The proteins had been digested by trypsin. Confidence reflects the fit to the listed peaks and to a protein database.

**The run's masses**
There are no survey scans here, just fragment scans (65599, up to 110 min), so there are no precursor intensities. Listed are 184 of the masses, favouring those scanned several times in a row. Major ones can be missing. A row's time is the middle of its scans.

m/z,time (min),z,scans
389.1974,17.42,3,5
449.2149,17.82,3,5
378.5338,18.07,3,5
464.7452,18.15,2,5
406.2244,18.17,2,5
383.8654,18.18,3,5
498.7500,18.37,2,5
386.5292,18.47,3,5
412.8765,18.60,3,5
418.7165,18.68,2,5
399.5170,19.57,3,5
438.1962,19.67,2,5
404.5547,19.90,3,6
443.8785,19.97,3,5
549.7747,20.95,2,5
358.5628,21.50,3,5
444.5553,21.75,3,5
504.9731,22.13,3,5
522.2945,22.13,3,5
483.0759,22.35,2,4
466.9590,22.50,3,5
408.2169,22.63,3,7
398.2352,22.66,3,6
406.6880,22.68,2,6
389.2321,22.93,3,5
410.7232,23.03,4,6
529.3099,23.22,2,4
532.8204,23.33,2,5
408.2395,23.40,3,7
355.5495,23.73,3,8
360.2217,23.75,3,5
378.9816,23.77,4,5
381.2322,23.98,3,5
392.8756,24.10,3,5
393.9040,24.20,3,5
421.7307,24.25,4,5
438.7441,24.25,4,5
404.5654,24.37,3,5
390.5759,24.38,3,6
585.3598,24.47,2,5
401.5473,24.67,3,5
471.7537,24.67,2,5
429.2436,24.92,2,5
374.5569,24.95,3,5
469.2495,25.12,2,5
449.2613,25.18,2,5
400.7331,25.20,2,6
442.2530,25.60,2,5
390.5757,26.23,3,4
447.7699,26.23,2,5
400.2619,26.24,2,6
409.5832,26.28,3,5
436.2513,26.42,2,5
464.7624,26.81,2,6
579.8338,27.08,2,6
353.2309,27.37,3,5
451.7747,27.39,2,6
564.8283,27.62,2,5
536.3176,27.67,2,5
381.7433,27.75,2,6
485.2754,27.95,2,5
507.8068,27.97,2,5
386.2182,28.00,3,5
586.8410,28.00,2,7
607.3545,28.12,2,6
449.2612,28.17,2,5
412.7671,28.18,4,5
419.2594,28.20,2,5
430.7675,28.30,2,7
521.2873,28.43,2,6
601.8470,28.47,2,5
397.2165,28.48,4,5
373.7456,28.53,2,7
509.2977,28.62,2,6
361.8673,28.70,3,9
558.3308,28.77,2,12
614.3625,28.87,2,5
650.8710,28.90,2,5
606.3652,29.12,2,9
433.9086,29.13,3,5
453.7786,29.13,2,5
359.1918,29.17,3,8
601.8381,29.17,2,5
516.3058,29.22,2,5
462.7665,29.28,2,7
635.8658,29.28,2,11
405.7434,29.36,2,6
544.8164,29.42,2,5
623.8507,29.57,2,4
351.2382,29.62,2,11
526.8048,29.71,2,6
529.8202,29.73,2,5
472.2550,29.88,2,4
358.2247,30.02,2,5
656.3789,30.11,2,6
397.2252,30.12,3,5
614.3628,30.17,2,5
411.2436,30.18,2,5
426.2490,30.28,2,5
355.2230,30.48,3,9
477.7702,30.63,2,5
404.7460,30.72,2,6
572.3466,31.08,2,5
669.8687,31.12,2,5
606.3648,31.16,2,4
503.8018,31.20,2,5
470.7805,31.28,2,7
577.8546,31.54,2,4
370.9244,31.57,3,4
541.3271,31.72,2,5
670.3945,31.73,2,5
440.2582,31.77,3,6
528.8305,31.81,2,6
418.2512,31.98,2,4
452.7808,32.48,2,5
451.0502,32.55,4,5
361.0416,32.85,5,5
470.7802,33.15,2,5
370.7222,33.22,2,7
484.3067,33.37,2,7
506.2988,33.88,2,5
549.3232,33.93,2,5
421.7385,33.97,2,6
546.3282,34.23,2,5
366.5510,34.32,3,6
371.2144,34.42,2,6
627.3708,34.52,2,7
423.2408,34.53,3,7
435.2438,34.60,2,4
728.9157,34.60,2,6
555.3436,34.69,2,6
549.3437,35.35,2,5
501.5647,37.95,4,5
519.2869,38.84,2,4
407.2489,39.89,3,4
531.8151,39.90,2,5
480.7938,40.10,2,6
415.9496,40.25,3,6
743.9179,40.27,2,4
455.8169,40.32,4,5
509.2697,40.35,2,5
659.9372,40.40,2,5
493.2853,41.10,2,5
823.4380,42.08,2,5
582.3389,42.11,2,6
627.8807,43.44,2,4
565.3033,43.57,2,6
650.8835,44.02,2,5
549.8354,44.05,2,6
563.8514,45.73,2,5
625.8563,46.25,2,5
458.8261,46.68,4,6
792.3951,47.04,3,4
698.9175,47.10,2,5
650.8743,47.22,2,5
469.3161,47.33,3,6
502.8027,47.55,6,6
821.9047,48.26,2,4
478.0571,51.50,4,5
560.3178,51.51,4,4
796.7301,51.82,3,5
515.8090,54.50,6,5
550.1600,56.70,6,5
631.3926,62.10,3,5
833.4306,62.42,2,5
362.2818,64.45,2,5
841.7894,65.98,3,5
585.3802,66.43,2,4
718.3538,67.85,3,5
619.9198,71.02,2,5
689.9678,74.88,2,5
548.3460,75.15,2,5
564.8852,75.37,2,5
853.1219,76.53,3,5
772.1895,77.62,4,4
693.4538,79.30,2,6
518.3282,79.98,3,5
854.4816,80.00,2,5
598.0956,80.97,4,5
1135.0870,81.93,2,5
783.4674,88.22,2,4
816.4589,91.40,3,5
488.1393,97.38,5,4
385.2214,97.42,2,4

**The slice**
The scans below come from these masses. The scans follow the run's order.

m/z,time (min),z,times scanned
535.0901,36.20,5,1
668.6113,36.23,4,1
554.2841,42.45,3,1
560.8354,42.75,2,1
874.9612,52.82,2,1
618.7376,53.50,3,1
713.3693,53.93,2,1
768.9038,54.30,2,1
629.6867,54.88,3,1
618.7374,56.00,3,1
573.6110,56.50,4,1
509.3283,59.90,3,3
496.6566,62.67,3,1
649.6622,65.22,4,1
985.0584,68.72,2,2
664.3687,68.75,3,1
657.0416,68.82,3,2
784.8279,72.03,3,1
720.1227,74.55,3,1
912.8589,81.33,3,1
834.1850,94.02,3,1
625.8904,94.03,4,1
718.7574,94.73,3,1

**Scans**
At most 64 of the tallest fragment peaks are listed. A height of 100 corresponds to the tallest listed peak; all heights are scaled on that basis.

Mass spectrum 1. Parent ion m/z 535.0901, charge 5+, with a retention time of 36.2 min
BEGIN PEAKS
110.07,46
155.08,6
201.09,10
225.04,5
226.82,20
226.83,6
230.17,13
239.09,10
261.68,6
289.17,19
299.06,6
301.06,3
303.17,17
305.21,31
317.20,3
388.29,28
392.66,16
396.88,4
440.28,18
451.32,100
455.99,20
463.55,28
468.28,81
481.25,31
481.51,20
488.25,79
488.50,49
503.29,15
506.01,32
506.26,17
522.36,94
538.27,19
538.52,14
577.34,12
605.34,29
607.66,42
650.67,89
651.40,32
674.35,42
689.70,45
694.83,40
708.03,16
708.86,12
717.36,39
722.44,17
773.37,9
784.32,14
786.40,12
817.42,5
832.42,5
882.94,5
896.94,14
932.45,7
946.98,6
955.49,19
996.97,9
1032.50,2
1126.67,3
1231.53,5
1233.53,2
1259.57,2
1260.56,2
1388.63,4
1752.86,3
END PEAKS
Suggested sequence: (+304.21)-YHPDRN(+0.98)QGDK(+304.21)EAEAK(+304.21)
Match probability: 0.55
Competing matches: (+304.21)-YHPDRNQ(+0.98)GDK(+304.21)EAEAK(+304.21) - 0.40
These differ only in where the modification sits.
Fragments explained for the first candidate: imm H 110.07; internal EA 201.09; y2²⁺ 261.68; b2²⁺ 303.17; tag ion 305.21; y3-H2O²⁺ 317.20; a1 440.28; y1 451.32; b9³⁺ 463.55; b1 468.28; y2 522.36; a2 577.34; b2 605.34; b10³⁺ 607.66; b11³⁺ 650.67; y3 651.40; b12³⁺ 674.35; y13³⁺ 689.70; b9²⁺ 694.83; b13³⁺ 717.36; y4 722.44; b4 817.42

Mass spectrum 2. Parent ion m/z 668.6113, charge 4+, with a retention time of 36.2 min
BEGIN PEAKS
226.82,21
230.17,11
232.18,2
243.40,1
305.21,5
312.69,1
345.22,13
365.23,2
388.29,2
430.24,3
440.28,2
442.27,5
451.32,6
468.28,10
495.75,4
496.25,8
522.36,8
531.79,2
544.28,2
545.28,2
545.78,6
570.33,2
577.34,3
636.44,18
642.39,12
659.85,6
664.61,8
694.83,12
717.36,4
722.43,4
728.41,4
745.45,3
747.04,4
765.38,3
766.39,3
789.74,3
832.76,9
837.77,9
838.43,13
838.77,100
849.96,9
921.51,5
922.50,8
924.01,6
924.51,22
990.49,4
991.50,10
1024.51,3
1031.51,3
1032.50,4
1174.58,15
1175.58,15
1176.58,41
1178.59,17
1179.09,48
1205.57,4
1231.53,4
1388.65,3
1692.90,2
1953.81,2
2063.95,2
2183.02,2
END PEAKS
Suggested sequence: (+304.21)-YHPDRNQ(+0.98)GDK(+304.21)EAEAK(+304.21)
Match probability: 0.80
Competing matches: (+304.21)-YHPDRN(+0.98)QGDK(+304.21)EAEAK(+304.21) - 0.10
These differ only in where the modification sits.
Fragments explained for the first candidate: tag ion 305.21; a1 440.28; y1 451.32; b1 468.28; y2 522.36; b6²⁺ 544.28; a2 577.34; y6²⁺ 642.39; b9²⁺ 694.83; b13³⁺ 717.36; y4 722.43; y8²⁺ 728.41; y10²⁺ 849.96; b9 1388.65

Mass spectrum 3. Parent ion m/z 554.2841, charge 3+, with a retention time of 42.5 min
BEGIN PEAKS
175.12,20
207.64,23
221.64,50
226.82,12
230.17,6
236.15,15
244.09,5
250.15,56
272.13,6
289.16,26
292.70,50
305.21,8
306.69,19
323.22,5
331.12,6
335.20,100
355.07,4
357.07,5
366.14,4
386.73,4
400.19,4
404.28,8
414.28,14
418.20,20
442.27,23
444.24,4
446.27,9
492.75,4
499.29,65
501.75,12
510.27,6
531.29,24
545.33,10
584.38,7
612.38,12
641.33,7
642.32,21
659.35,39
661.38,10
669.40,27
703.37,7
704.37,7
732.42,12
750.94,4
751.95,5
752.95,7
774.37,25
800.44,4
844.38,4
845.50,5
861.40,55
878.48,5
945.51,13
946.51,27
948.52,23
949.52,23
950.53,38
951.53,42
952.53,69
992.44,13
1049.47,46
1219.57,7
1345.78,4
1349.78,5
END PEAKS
Suggested sequence: (+304.21)-HGLGMSDQIENR
Match probability: 0.99
Competing matches: none
Peaks accounted for: y1 175.12; b1²⁺ 221.64; internal DQ 244.09; b2²⁺ 250.15; y2-NH3 272.13; y2 289.16; tag ion 305.21; b3²⁺ 306.69; internal SDQ 331.12; b4²⁺ 335.20; y3-H2O 400.19; a1 414.28; y3 418.20; b1 442.27; b6²⁺ 444.24; b7-H2O²⁺ 492.75; b2 499.29; b7²⁺ 501.75; y4 531.29; a3 584.38; b3 612.38; y5-H2O 641.33; y5-NH3 642.32; y5 659.35; b4 669.40; y6 774.37; b5 800.44; y7-NH3 844.38; y7 861.40; y8 992.44; y9 1049.47; y11 1219.57

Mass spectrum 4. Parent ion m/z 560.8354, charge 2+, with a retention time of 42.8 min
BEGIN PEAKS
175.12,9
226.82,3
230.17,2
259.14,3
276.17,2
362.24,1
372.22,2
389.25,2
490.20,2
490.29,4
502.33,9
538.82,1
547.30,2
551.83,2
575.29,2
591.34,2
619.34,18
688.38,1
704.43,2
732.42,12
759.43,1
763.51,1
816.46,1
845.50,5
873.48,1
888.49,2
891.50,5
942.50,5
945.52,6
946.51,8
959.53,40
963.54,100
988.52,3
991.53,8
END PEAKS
Suggested sequence: (+304.21)-GQEILTR
Match probability: 0.95
Competing matches: none
Peaks accounted for: y1 175.12; y2-NH3 259.14; y2 276.17; b1 362.24; y3-NH3 372.22; y3 389.25; b2 490.29; y4 502.33; p-H2O²⁺ 551.83; a3 591.34; b3 619.34; a4 704.43; b4 732.42; y6 759.43; b5 845.50

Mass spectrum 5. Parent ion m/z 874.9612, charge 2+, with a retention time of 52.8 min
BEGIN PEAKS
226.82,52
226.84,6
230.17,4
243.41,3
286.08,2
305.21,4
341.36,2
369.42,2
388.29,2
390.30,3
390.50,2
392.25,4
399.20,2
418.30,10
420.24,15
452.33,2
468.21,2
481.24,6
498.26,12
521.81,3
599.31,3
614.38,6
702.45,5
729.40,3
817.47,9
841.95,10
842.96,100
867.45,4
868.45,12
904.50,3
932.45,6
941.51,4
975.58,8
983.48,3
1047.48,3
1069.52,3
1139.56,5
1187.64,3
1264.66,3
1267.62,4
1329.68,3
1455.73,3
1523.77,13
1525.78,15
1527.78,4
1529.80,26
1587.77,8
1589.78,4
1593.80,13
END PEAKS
Suggested sequence: (+304.21)-LQGVDSVM(+15.99)TPPER
Match probability: 0.90
Competing matches: none
Peaks accounted for: tag ion 305.21; a1 390.30; b1 418.30; y4-NH3 481.24; y4 498.26; y5 599.31; b4 702.45; b5 817.47; p-CH4SO²⁺ 842.96; y8-CH4SO 868.45; b6 904.50; y8 932.45; y9-CH4SO 983.48; y9 1047.48; y11-CH4SO 1139.56; y12-CH4SO 1267.62

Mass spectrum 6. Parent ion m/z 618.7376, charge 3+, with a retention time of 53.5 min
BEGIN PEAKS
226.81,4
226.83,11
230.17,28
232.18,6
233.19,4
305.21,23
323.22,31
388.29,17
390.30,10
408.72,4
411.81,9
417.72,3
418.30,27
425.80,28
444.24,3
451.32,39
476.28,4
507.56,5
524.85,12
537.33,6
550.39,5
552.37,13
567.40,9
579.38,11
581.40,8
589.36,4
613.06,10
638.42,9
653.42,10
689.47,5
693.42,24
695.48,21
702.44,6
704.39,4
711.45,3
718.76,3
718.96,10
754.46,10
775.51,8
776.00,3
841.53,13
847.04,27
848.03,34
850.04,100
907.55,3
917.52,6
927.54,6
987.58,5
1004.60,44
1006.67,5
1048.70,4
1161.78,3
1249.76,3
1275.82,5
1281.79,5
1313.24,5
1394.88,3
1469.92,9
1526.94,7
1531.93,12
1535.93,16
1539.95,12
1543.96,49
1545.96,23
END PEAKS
Suggested sequence: (+304.21)-LK(+304.21)PTINQK(+304.21)
Match probability: 0.99
Competing matches: none
Peaks accounted for: tag ion 305.21; a1 390.30; b1 418.30; b2²⁺ 425.80; y1 451.32; b4²⁺ 524.85; y2 579.38; b5²⁺ 581.40; p-NH3³⁺ 613.06; b6²⁺ 638.42; y3 693.42; b7²⁺ 702.44; y7²⁺ 718.96; y5 907.55; y6-NH3 987.58; y6 1004.60; b4 1048.70; b5 1161.78; b6 1275.82

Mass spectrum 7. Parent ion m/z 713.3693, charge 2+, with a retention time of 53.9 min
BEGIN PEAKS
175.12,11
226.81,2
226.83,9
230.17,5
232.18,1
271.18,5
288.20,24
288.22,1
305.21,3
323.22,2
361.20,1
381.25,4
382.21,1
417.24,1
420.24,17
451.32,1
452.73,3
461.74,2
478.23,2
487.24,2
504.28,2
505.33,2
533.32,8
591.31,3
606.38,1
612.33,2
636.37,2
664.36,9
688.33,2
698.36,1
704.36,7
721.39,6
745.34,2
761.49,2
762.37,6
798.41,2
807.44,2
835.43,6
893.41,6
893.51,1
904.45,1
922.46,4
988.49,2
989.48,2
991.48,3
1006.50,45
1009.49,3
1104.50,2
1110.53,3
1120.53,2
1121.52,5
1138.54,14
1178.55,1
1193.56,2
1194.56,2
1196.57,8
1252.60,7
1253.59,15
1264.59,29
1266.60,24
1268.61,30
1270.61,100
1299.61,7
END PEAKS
Suggested sequence: (+304.21)-DLMGNSSELR
Match probability: 0.99
Competing matches: none
Peaks accounted for: y1 175.12; y2-NH3 271.18; y2 288.20; tag ion 305.21; y3 417.24; b1 420.24; y4 504.28; a2 505.33; b2 533.32; y5 591.31; a3 636.37; b3 664.36; y6-NH3 688.33; p-H2O²⁺ 704.36; b4 721.39; y7-NH3 745.34; y7 762.37; a5 807.44; b5 835.43; y8 893.41; b6-H2O 904.45; b6 922.46; y9-H2O 988.49; y9-H2O+i 989.48; b7-H2O 991.48; y9 1006.50; b7 1009.49; a8 1110.53; b8-H2O 1120.53; b8 1138.54

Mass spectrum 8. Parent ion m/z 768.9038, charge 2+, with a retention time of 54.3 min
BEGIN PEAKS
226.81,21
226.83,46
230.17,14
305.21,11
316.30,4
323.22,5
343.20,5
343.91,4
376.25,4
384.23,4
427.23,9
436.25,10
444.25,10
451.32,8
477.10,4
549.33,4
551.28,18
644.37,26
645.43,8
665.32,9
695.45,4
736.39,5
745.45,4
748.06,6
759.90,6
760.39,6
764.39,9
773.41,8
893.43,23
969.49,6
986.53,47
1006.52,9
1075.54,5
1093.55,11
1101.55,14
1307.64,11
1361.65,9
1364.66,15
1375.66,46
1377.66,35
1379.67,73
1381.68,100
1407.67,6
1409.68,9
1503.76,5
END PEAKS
Suggested sequence: (+304.21)-MDNVELSPATR
Match probability: 0.99
Competing matches: none
Peaks accounted for: tag ion 305.21; y4-NH3 427.23; b1 436.25; y4 444.25; b2 551.28; y6 644.37; b3 665.32; a4 736.39; p-H2O²⁺ 759.90; p-NH3²⁺ 760.39; b4 764.39; y7 773.41; b5 893.43; y9-NH3 969.49; y9 986.53; b6 1006.52; b7-H2O 1075.54; b7 1093.55; y10 1101.55

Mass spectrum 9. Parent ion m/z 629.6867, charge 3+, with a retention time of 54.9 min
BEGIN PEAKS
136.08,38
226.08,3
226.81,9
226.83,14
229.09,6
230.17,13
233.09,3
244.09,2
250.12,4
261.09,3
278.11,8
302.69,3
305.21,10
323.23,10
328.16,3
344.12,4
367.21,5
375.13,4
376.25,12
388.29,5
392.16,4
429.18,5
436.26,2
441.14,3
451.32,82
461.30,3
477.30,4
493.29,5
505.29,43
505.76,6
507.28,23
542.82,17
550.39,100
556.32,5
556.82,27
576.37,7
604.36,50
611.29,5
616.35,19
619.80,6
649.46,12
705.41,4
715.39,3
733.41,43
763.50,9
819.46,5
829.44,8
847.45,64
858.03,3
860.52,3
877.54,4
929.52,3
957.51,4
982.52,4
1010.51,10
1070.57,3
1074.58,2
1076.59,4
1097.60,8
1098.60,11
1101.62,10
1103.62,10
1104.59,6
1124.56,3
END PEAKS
Suggested sequence: (+304.21)-AEVENYNNVVK(+304.21)
Match probability: 0.99
Competing matches: none
Peaks accounted for: imm Y 136.08; internal EN-H2O 226.08; internal NN 229.09; internal EN 244.09; internal NY-CO 250.12; internal NY 278.11; tag ion 305.21; internal NNV 328.16; b1 376.25; internal NYN 392.16; y1 451.32; a2 477.30; b2 505.29; y2 550.39; a3 576.37; b3 604.36; y3 649.46; a4 705.41; b4-H2O 715.39; b4 733.41; y4 763.50; a5 819.46; b5-H2O 829.44; b5 847.45; y5-NH3 860.52; y5 877.54; a6 982.52; b6 1010.51; b7 1124.56

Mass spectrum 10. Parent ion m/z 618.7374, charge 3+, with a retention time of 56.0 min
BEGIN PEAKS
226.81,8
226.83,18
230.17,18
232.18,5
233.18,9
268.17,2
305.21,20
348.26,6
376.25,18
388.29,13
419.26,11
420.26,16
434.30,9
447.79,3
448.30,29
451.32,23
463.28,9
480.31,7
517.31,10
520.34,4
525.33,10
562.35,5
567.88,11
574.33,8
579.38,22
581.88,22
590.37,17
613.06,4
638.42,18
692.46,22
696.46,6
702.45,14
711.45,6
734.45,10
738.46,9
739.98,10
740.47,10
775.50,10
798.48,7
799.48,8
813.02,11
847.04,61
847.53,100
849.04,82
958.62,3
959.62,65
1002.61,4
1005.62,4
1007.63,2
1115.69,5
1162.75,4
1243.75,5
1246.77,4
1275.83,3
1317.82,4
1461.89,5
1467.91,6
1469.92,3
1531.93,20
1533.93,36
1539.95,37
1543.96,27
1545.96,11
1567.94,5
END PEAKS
Suggested sequence: (+304.21)-ASK(+304.21)PGLLQK(+304.21)
Match probability: 0.99
Competing matches: none
Peaks accounted for: internal PGL 268.17; tag ion 305.21; a1 348.26; b1 376.25; b3²⁺ 448.30; y1 451.32; b2 463.28; y6²⁺ 480.31; b5²⁺ 525.33; y2-NH3 562.35; y2 579.38; b6²⁺ 581.88; p-NH3³⁺ 613.06; b7²⁺ 638.42; y3 692.46; y7²⁺ 696.46; b8²⁺ 702.45; y8²⁺ 739.98; y6 959.62; b6 1162.75; b7 1275.83

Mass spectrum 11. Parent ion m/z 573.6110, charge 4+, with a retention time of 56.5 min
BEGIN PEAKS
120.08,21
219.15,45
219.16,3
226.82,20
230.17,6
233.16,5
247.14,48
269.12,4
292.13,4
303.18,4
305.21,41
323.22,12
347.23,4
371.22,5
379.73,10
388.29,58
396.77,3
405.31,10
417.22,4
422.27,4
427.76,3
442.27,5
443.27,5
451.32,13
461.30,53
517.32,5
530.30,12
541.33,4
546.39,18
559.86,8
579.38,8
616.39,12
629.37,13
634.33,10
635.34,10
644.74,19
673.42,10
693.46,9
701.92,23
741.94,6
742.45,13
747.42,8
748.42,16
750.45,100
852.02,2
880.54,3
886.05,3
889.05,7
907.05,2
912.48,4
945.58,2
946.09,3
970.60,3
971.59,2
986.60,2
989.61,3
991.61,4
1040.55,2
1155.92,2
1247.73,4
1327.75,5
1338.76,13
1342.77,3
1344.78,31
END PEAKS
Suggested sequence: VFIK(+304.21)PGNGK(+304.21)IVINQR
Match probability: 0.99
Competing matches: none
Peaks accounted for: imm F 120.08; a2 219.15; b2 247.14; internal PGN 269.12; y2 303.18; tag ion 305.21; b4²⁺ 396.77; y3 417.22; y4 530.30; internal IK(+304.21) 546.39; y8²⁺ 616.39; y5 629.37; y12³⁺ 644.74; y9²⁺ 673.42; internal FIK(+304.21) 693.46; y10²⁺ 701.92; y11-NH3²⁺ 741.94; y6 742.45; y11²⁺ 750.45

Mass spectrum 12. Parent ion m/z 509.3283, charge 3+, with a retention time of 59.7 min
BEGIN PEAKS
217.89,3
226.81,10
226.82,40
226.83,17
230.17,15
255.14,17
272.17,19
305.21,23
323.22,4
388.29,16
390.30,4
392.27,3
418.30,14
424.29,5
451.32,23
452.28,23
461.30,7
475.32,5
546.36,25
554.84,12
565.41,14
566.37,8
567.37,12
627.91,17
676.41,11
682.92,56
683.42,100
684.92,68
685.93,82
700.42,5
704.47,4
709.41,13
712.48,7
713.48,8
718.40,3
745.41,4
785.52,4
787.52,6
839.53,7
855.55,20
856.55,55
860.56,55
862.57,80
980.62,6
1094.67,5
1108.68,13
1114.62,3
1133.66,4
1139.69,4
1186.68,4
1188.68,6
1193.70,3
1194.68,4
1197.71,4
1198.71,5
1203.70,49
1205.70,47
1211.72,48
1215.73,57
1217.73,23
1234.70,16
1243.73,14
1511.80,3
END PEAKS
Suggested sequence: (+304.21)-LQYLK(+304.21)PR
Match probability: 0.90
Competing matches: none
Peaks accounted for: y2-NH3 255.14; y2 272.17; tag ion 305.21; a1 390.30; b1 418.30; b2 546.36; y6²⁺ 554.84; b5²⁺ 627.91; y3 704.47; b3 709.41; y5 980.62; y6 1108.68

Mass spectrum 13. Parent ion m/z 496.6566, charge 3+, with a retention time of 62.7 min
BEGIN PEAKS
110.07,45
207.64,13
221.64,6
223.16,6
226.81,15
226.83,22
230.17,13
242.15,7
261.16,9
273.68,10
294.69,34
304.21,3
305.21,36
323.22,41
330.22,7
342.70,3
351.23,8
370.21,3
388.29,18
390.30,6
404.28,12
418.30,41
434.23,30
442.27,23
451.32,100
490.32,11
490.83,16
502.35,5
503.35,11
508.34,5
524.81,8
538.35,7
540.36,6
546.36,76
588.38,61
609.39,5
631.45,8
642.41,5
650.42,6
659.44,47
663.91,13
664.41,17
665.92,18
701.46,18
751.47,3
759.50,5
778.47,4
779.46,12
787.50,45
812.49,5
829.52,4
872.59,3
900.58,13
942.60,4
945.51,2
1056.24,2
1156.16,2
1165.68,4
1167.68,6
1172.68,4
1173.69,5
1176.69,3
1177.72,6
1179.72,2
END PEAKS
Suggested sequence: (+304.21)-LQLQLHK(+304.21)
Match probability: 0.99
Competing matches: none
Peaks accounted for: imm H 110.07; internal QL 242.15; y2²⁺ 294.69; tag ion 305.21; y3²⁺ 351.23; internal QLQ 370.21; a1 390.30; b1 418.30; y1 451.32; b2 546.36; y2 588.38; a3 631.45; b3-NH3 642.41; b3 659.44; y3 701.46; a4 759.50; b4 787.50; y4-NH3 812.49; y4 829.52; a5 872.59; b5 900.58; y5 942.60

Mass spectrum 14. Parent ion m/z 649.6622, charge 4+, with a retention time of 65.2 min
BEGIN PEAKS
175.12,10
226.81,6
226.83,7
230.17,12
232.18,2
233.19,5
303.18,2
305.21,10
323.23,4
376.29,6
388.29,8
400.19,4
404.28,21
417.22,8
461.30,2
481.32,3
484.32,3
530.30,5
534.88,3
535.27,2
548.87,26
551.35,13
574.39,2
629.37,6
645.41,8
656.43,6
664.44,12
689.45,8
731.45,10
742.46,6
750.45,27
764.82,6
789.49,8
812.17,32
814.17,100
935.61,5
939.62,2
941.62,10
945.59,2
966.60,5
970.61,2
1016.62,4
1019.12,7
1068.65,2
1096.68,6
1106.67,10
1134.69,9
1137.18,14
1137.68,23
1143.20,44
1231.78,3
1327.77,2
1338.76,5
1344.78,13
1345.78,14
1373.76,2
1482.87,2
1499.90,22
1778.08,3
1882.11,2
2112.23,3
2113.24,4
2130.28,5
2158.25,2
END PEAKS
Relative to scan 11, the neutral mass is about 304.20 Da heavier. Recurring here: that scan's y2, y3, y4, y5, y6 and y11²⁺. Shifted by that mass, divided by the ion's charge: scan 11's b2 to 551.35, b4²⁺ to 548.87.
Suggested sequence: (+304.21)-VFIK(+304.21)PGNGK(+304.21)IVINQR
Match probability: 0.99
Competing matches: none
Peaks accounted for: y1 175.12; y2 303.18; tag ion 305.21; a1 376.29; y3-NH3 400.19; b1 404.28; y3 417.22; y4 530.30; b4²⁺ 548.87; b2 551.35; y5 629.37; p-NH3⁴⁺ 645.41; b10³⁺ 656.43; b3 664.44; b11³⁺ 689.45; y14³⁺ 731.45; y6 742.46; y11²⁺ 750.45; y12²⁺ 966.60; y14²⁺ 1096.68; y8 1231.78; y11-NH3 1482.87; y11 1499.90

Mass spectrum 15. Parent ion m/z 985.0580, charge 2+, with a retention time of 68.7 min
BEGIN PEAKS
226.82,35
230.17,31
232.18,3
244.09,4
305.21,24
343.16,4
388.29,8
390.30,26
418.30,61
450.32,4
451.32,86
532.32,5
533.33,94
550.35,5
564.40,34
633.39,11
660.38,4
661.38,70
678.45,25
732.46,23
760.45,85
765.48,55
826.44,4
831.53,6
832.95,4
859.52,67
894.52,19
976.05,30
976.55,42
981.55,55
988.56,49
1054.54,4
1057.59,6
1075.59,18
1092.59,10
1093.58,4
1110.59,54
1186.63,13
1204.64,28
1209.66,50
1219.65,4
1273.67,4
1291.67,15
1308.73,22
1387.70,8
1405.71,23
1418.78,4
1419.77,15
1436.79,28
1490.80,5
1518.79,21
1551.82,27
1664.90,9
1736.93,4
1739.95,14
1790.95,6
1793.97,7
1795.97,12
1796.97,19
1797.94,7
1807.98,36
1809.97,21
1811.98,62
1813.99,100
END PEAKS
Suggested sequence: (+304.21)-IDQVVESESNLK(+304.21)
Match probability: 0.99
Competing matches: none
Peaks accounted for: internal DQ 244.09; tag ion 305.21; internal DQV 343.16; a1 390.30; b1 418.30; y1 451.32; b2 533.33; y2 564.40; a3 633.39; b3 661.38; y3 678.45; a4 732.46; b4 760.45; y4 765.48; a5 831.53; b5 859.52; y5 894.52; p-H2O²⁺ 976.05; p-NH3²⁺ 976.55; y6 981.55; b6 988.56; b7-H2O 1057.59; b7 1075.59; y7-H2O 1092.59; y7-NH3 1093.58; y7 1110.59; b8-H2O 1186.63; b8 1204.64; y8 1209.66; b9-H2O 1273.67; b9 1291.67; y9 1308.73; b10-H2O 1387.70; b10 1405.71; y10-H2O 1418.78; y10-NH3 1419.77; y10 1436.79; a11 1490.80; b11 1518.79; y11 1551.82

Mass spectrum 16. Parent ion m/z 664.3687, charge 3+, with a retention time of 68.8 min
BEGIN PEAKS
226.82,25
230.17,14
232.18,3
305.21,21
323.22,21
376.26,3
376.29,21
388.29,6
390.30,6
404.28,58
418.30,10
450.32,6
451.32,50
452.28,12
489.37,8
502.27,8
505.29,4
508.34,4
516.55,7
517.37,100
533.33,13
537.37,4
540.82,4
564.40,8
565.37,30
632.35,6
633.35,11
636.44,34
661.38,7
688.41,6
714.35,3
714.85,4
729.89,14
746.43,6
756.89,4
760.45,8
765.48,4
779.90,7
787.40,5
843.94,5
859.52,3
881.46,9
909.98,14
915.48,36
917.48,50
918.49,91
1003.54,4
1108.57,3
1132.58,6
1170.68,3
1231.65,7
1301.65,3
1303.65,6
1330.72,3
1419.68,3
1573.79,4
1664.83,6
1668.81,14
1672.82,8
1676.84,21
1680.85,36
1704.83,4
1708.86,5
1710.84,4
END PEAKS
Compared with scan 15, the neutral mass is about 21.98 Da heavier. The peaks in common include that scan's b1, b2, b3, b4, b5, y1, y2 and y4. Shifted by that mass: scan 15's y6 to 1003.54, y7 to 1132.58, y8 to 1231.65, y9 to 1330.72, y11 to 1573.79.
Suggested sequence: (+304.21)-IDQVVESESNLK(+304.21), carrying a sodium ion in place of a proton (+21.982 Da) at an undetermined site
Match probability: 0.90
Competing matches: none
Peaks accounted for: tag ion 305.21; a1 390.30; b1 418.30; y1 451.32; y6²⁺ 502.27; b2 533.33; y2 564.40; b3 661.38; y10²⁺ 729.89; b4 760.45; y4 765.48; y11²⁺ 787.40; b5 859.52; y6 1003.54; y7 1132.58; y8 1231.65; y9 1330.72; y11 1573.79

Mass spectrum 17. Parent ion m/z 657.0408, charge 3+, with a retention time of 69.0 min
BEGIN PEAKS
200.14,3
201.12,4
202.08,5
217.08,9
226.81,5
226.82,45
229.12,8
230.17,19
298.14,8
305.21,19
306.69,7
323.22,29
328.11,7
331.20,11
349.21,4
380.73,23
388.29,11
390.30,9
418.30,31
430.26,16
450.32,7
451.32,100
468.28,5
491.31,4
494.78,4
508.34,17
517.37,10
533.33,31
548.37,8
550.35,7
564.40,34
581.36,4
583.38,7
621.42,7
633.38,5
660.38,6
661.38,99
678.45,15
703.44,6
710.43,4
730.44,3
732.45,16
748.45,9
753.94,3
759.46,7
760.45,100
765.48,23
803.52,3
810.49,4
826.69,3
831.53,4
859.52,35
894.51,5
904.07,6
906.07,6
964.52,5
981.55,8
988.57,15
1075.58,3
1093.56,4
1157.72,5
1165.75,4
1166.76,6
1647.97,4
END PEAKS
The same neutral mass as scan 15, in a different charge state and at about the same time. Recurring here: that scan's b4, b5, b6, y1, y2, y3, y4 and y6.
Suggested sequence: (+304.21)-IDQVVESESNLK(+304.21)
Match probability: 0.99
Competing matches: none
Peaks accounted for: internal VE-CO 201.12; internal SN 202.08; internal ES 217.08; internal VE 229.12; tag ion 305.21; a1 390.30; b1 418.30; y1 451.32; b2 533.33; y2 564.40; a3 633.38; b3 661.38; y3 678.45; a4 732.45; y4-NH3 748.45; b4 760.45; y4 765.48; b5 859.52; y6-NH3 964.52; y6 981.55; b6 988.57; y7-NH3 1093.56

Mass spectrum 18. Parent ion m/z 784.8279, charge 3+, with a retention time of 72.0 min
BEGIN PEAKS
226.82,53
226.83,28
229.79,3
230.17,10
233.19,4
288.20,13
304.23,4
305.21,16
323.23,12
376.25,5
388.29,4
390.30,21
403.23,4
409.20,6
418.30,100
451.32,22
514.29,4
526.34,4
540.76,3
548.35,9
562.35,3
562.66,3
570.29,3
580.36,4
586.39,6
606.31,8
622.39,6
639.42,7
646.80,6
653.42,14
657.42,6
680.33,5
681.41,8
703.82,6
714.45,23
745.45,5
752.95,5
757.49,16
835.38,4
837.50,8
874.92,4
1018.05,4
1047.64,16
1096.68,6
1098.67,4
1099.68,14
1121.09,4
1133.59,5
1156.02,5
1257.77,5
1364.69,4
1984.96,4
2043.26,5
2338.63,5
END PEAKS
Suggested sequence: (+304.21)-IGSK(+304.21)TPIPLGVTEK(+304.21)
Match probability: 0.99
Competing matches: none
Peaks accounted for: tag ion 305.21; a1 390.30; b1 418.30; y1 451.32; b5²⁺ 548.35; b3 562.35; y2 580.36; b7²⁺ 653.42; y3 681.41; y5 837.50; y7 1047.64; y9 1257.77

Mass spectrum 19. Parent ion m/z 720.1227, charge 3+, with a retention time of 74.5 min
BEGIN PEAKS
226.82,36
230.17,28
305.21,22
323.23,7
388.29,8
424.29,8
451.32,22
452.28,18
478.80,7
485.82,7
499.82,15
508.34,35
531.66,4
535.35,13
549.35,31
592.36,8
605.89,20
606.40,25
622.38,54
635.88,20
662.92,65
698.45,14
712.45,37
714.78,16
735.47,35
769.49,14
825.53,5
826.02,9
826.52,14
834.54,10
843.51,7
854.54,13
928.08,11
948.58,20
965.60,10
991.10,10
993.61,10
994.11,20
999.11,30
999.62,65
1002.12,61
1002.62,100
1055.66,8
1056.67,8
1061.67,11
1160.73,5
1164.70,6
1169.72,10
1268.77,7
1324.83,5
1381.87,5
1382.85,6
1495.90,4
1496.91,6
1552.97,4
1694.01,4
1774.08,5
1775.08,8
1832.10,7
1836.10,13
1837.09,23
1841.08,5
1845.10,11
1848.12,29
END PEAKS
Suggested sequence: (+304.21)-FGGK(+304.21)VINVINGK(+304.21)
Match probability: 0.99
Competing matches: none
Peaks accounted for: tag ion 305.21; a1 424.29; y1 451.32; b1 452.28; b4²⁺ 499.82; y2 508.34; b5²⁺ 549.35; b6²⁺ 605.89; b6²⁺+i 606.40; y3 622.38; b7²⁺ 662.92; b8²⁺ 712.45; y4 735.47; y10²⁺ 825.53; y5 834.54; y6 948.58; y7 1061.67; y8 1160.73; b7 1324.83

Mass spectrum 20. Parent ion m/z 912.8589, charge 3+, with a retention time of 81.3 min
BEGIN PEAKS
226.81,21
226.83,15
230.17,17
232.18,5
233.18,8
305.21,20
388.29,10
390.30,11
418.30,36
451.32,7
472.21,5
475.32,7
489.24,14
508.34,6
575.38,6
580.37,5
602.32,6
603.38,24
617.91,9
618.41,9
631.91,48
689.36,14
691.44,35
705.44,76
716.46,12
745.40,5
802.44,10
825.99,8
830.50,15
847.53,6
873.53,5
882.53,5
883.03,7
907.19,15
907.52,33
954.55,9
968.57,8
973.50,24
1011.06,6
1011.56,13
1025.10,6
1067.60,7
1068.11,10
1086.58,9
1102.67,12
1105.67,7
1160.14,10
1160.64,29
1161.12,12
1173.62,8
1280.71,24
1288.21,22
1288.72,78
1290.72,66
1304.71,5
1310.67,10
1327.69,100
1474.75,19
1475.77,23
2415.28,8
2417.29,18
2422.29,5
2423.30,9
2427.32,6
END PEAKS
Suggested sequence: (+304.21)-LGQLNK(+304.21)FPGSLGNLSINAER
Match probability: 0.99
Competing matches: none
Peaks accounted for: tag ion 305.21; a1 390.30; b1 418.30; y4-NH3 472.21; b2 475.32; y4 489.24; a3 575.38; internal K(+304.21)F 580.37; y5 602.32; b3 603.38; b6²⁺ 631.91; y6 689.36; b7²⁺ 705.44; b4 716.46; y7 802.44; b10²⁺ 825.99; b5 830.50; b11-H2O²⁺ 873.53; b11²⁺ 882.53; b11²⁺+i 883.03; p-NH3³⁺ 907.19; p-NH3³⁺+i 907.52; y9 973.50; y16²⁺ 1011.06; y16²⁺+i 1011.56; y17²⁺ 1067.60; b15²⁺ 1068.11; y10 1086.58; y19²⁺ 1160.14; y11 1173.62; y13-NH3 1310.67; y13 1327.69; y14 1474.75; y14+i 1475.77

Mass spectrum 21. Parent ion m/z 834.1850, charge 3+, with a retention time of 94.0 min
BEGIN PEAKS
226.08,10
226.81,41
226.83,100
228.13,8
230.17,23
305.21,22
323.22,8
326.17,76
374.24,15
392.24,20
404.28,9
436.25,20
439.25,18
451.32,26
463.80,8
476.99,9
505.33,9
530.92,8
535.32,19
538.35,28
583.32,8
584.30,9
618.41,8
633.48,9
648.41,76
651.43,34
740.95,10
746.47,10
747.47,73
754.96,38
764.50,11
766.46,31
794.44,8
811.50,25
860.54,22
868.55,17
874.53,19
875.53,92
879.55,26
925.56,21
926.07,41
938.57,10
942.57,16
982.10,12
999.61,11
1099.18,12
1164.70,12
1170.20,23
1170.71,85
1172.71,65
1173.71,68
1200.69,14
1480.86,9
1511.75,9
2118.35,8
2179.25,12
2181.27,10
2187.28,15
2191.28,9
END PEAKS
Suggested sequence: (+304.21)-SILEISK(+304.21)EILDLSK(+304.21)
Match probability: 0.99
Competing matches: none
Peaks accounted for: tag ion 305.21; b1 392.24; y1 451.32; b2 505.33; y2 538.35; b3 618.41; y3 651.43; b8²⁺ 754.96; y4 766.46; b9²⁺ 811.50; b5 860.54; y10-H2O²⁺ 868.55; y5 879.55; b11²⁺ 925.56; b11²⁺+i 926.07; b12²⁺ 982.10

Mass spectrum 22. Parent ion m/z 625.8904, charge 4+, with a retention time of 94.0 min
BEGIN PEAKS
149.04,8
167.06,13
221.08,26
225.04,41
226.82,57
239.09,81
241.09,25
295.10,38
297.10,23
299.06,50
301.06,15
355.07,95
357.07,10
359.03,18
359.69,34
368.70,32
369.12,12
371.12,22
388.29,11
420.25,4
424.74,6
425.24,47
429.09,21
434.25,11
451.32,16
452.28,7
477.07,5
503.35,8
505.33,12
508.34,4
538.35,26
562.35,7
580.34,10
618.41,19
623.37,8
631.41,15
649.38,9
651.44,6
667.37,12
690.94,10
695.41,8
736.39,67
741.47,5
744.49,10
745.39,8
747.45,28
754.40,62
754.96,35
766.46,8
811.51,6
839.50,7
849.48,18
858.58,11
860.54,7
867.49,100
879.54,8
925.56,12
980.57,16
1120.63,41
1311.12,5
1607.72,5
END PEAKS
The same neutral mass as scan 21, at another charge and at about the same time. Shared peaks include that scan's b8²⁺, b9²⁺, b11²⁺, y1, y2, y3, y4 and y5.
Suggested sequence: (+304.21)-SILEISK(+304.21)EILDLSK(+304.21)
Match probability: 0.90
Competing matches: none
Peaks accounted for: y1 451.32; b2 505.33; y2 538.35; b3 618.41; y3 651.44; b4 747.45; b8²⁺ 754.96; y4 766.46; b9²⁺ 811.51; b5 860.54; y5 879.54; b11²⁺ 925.56

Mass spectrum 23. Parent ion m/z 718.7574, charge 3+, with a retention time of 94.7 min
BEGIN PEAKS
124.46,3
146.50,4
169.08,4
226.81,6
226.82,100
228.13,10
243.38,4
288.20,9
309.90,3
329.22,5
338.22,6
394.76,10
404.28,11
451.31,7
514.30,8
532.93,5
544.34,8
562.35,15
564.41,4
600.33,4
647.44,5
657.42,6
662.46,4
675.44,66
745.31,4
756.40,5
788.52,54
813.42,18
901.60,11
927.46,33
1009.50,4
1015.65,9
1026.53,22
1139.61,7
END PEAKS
Suggested sequence: (+304.21)-VASLIINIVNGGANPELR
Match probability: 0.99
Competing matches: none
Peaks accounted for: internal IN 228.13; y2 288.20; b1 404.28; y4 514.30; b3-H2O 544.34; b3 562.35; a4 647.44; b4-H2O 657.42; b4 675.44; y7 756.40; b5 788.52; y8 813.42; b6 901.60; y9 927.46; y10-NH3 1009.50; b7 1015.65; y10 1026.53; y11 1139.61

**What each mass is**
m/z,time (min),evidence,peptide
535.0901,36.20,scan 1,(+304.21)-YHPDRN(+0.98)QGDK(+304.21)EAEAK(+304.21) (site uncertain)
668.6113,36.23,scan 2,(+304.21)-YHPDRNQ(+0.98)GDK(+304.21)EAEAK(+304.21) (site uncertain)
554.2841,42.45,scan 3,(+304.21)-HGLGMSDQIENR
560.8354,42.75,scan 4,(+304.21)-GQEILTR
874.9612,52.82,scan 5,(+304.21)-LQGVDSVM(+15.99)TPPER
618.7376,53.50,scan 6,(+304.21)-LK(+304.21)PTINQK(+304.21)
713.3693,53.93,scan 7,(+304.21)-DLMGNSSELR
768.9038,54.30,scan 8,(+304.21)-MDNVELSPATR
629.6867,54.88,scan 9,(+304.21)-AEVENYNNVVK(+304.21)
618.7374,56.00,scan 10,(+304.21)-ASK(+304.21)PGLLQK(+304.21)
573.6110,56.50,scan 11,VFIK(+304.21)PGNGK(+304.21)IVINQR
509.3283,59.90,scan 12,(+304.21)-LQYLK(+304.21)PR
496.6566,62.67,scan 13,(+304.21)-LQLQLHK(+304.21)
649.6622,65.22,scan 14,(+304.21)-VFIK(+304.21)PGNGK(+304.21)IVINQR
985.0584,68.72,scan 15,(+304.21)-IDQVVESESNLK(+304.21)
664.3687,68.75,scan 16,"(+304.21)-IDQVVESESNLK(+304.21), carrying a sodium ion in place of a proton (+21.982 Da) at an undetermined site"
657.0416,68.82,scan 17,(+304.21)-IDQVVESESNLK(+304.21)
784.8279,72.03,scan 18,(+304.21)-IGSK(+304.21)TPIPLGVTEK(+304.21)
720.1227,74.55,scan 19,(+304.21)-FGGK(+304.21)VINVINGK(+304.21)
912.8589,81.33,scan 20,(+304.21)-LGQLNK(+304.21)FPGSLGNLSINAER
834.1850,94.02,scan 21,(+304.21)-SILEISK(+304.21)EILDLSK(+304.21)
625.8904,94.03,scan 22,(+304.21)-SILEISK(+304.21)EILDLSK(+304.21)
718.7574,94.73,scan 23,(+304.21)-VASLIINIVNGGANPELR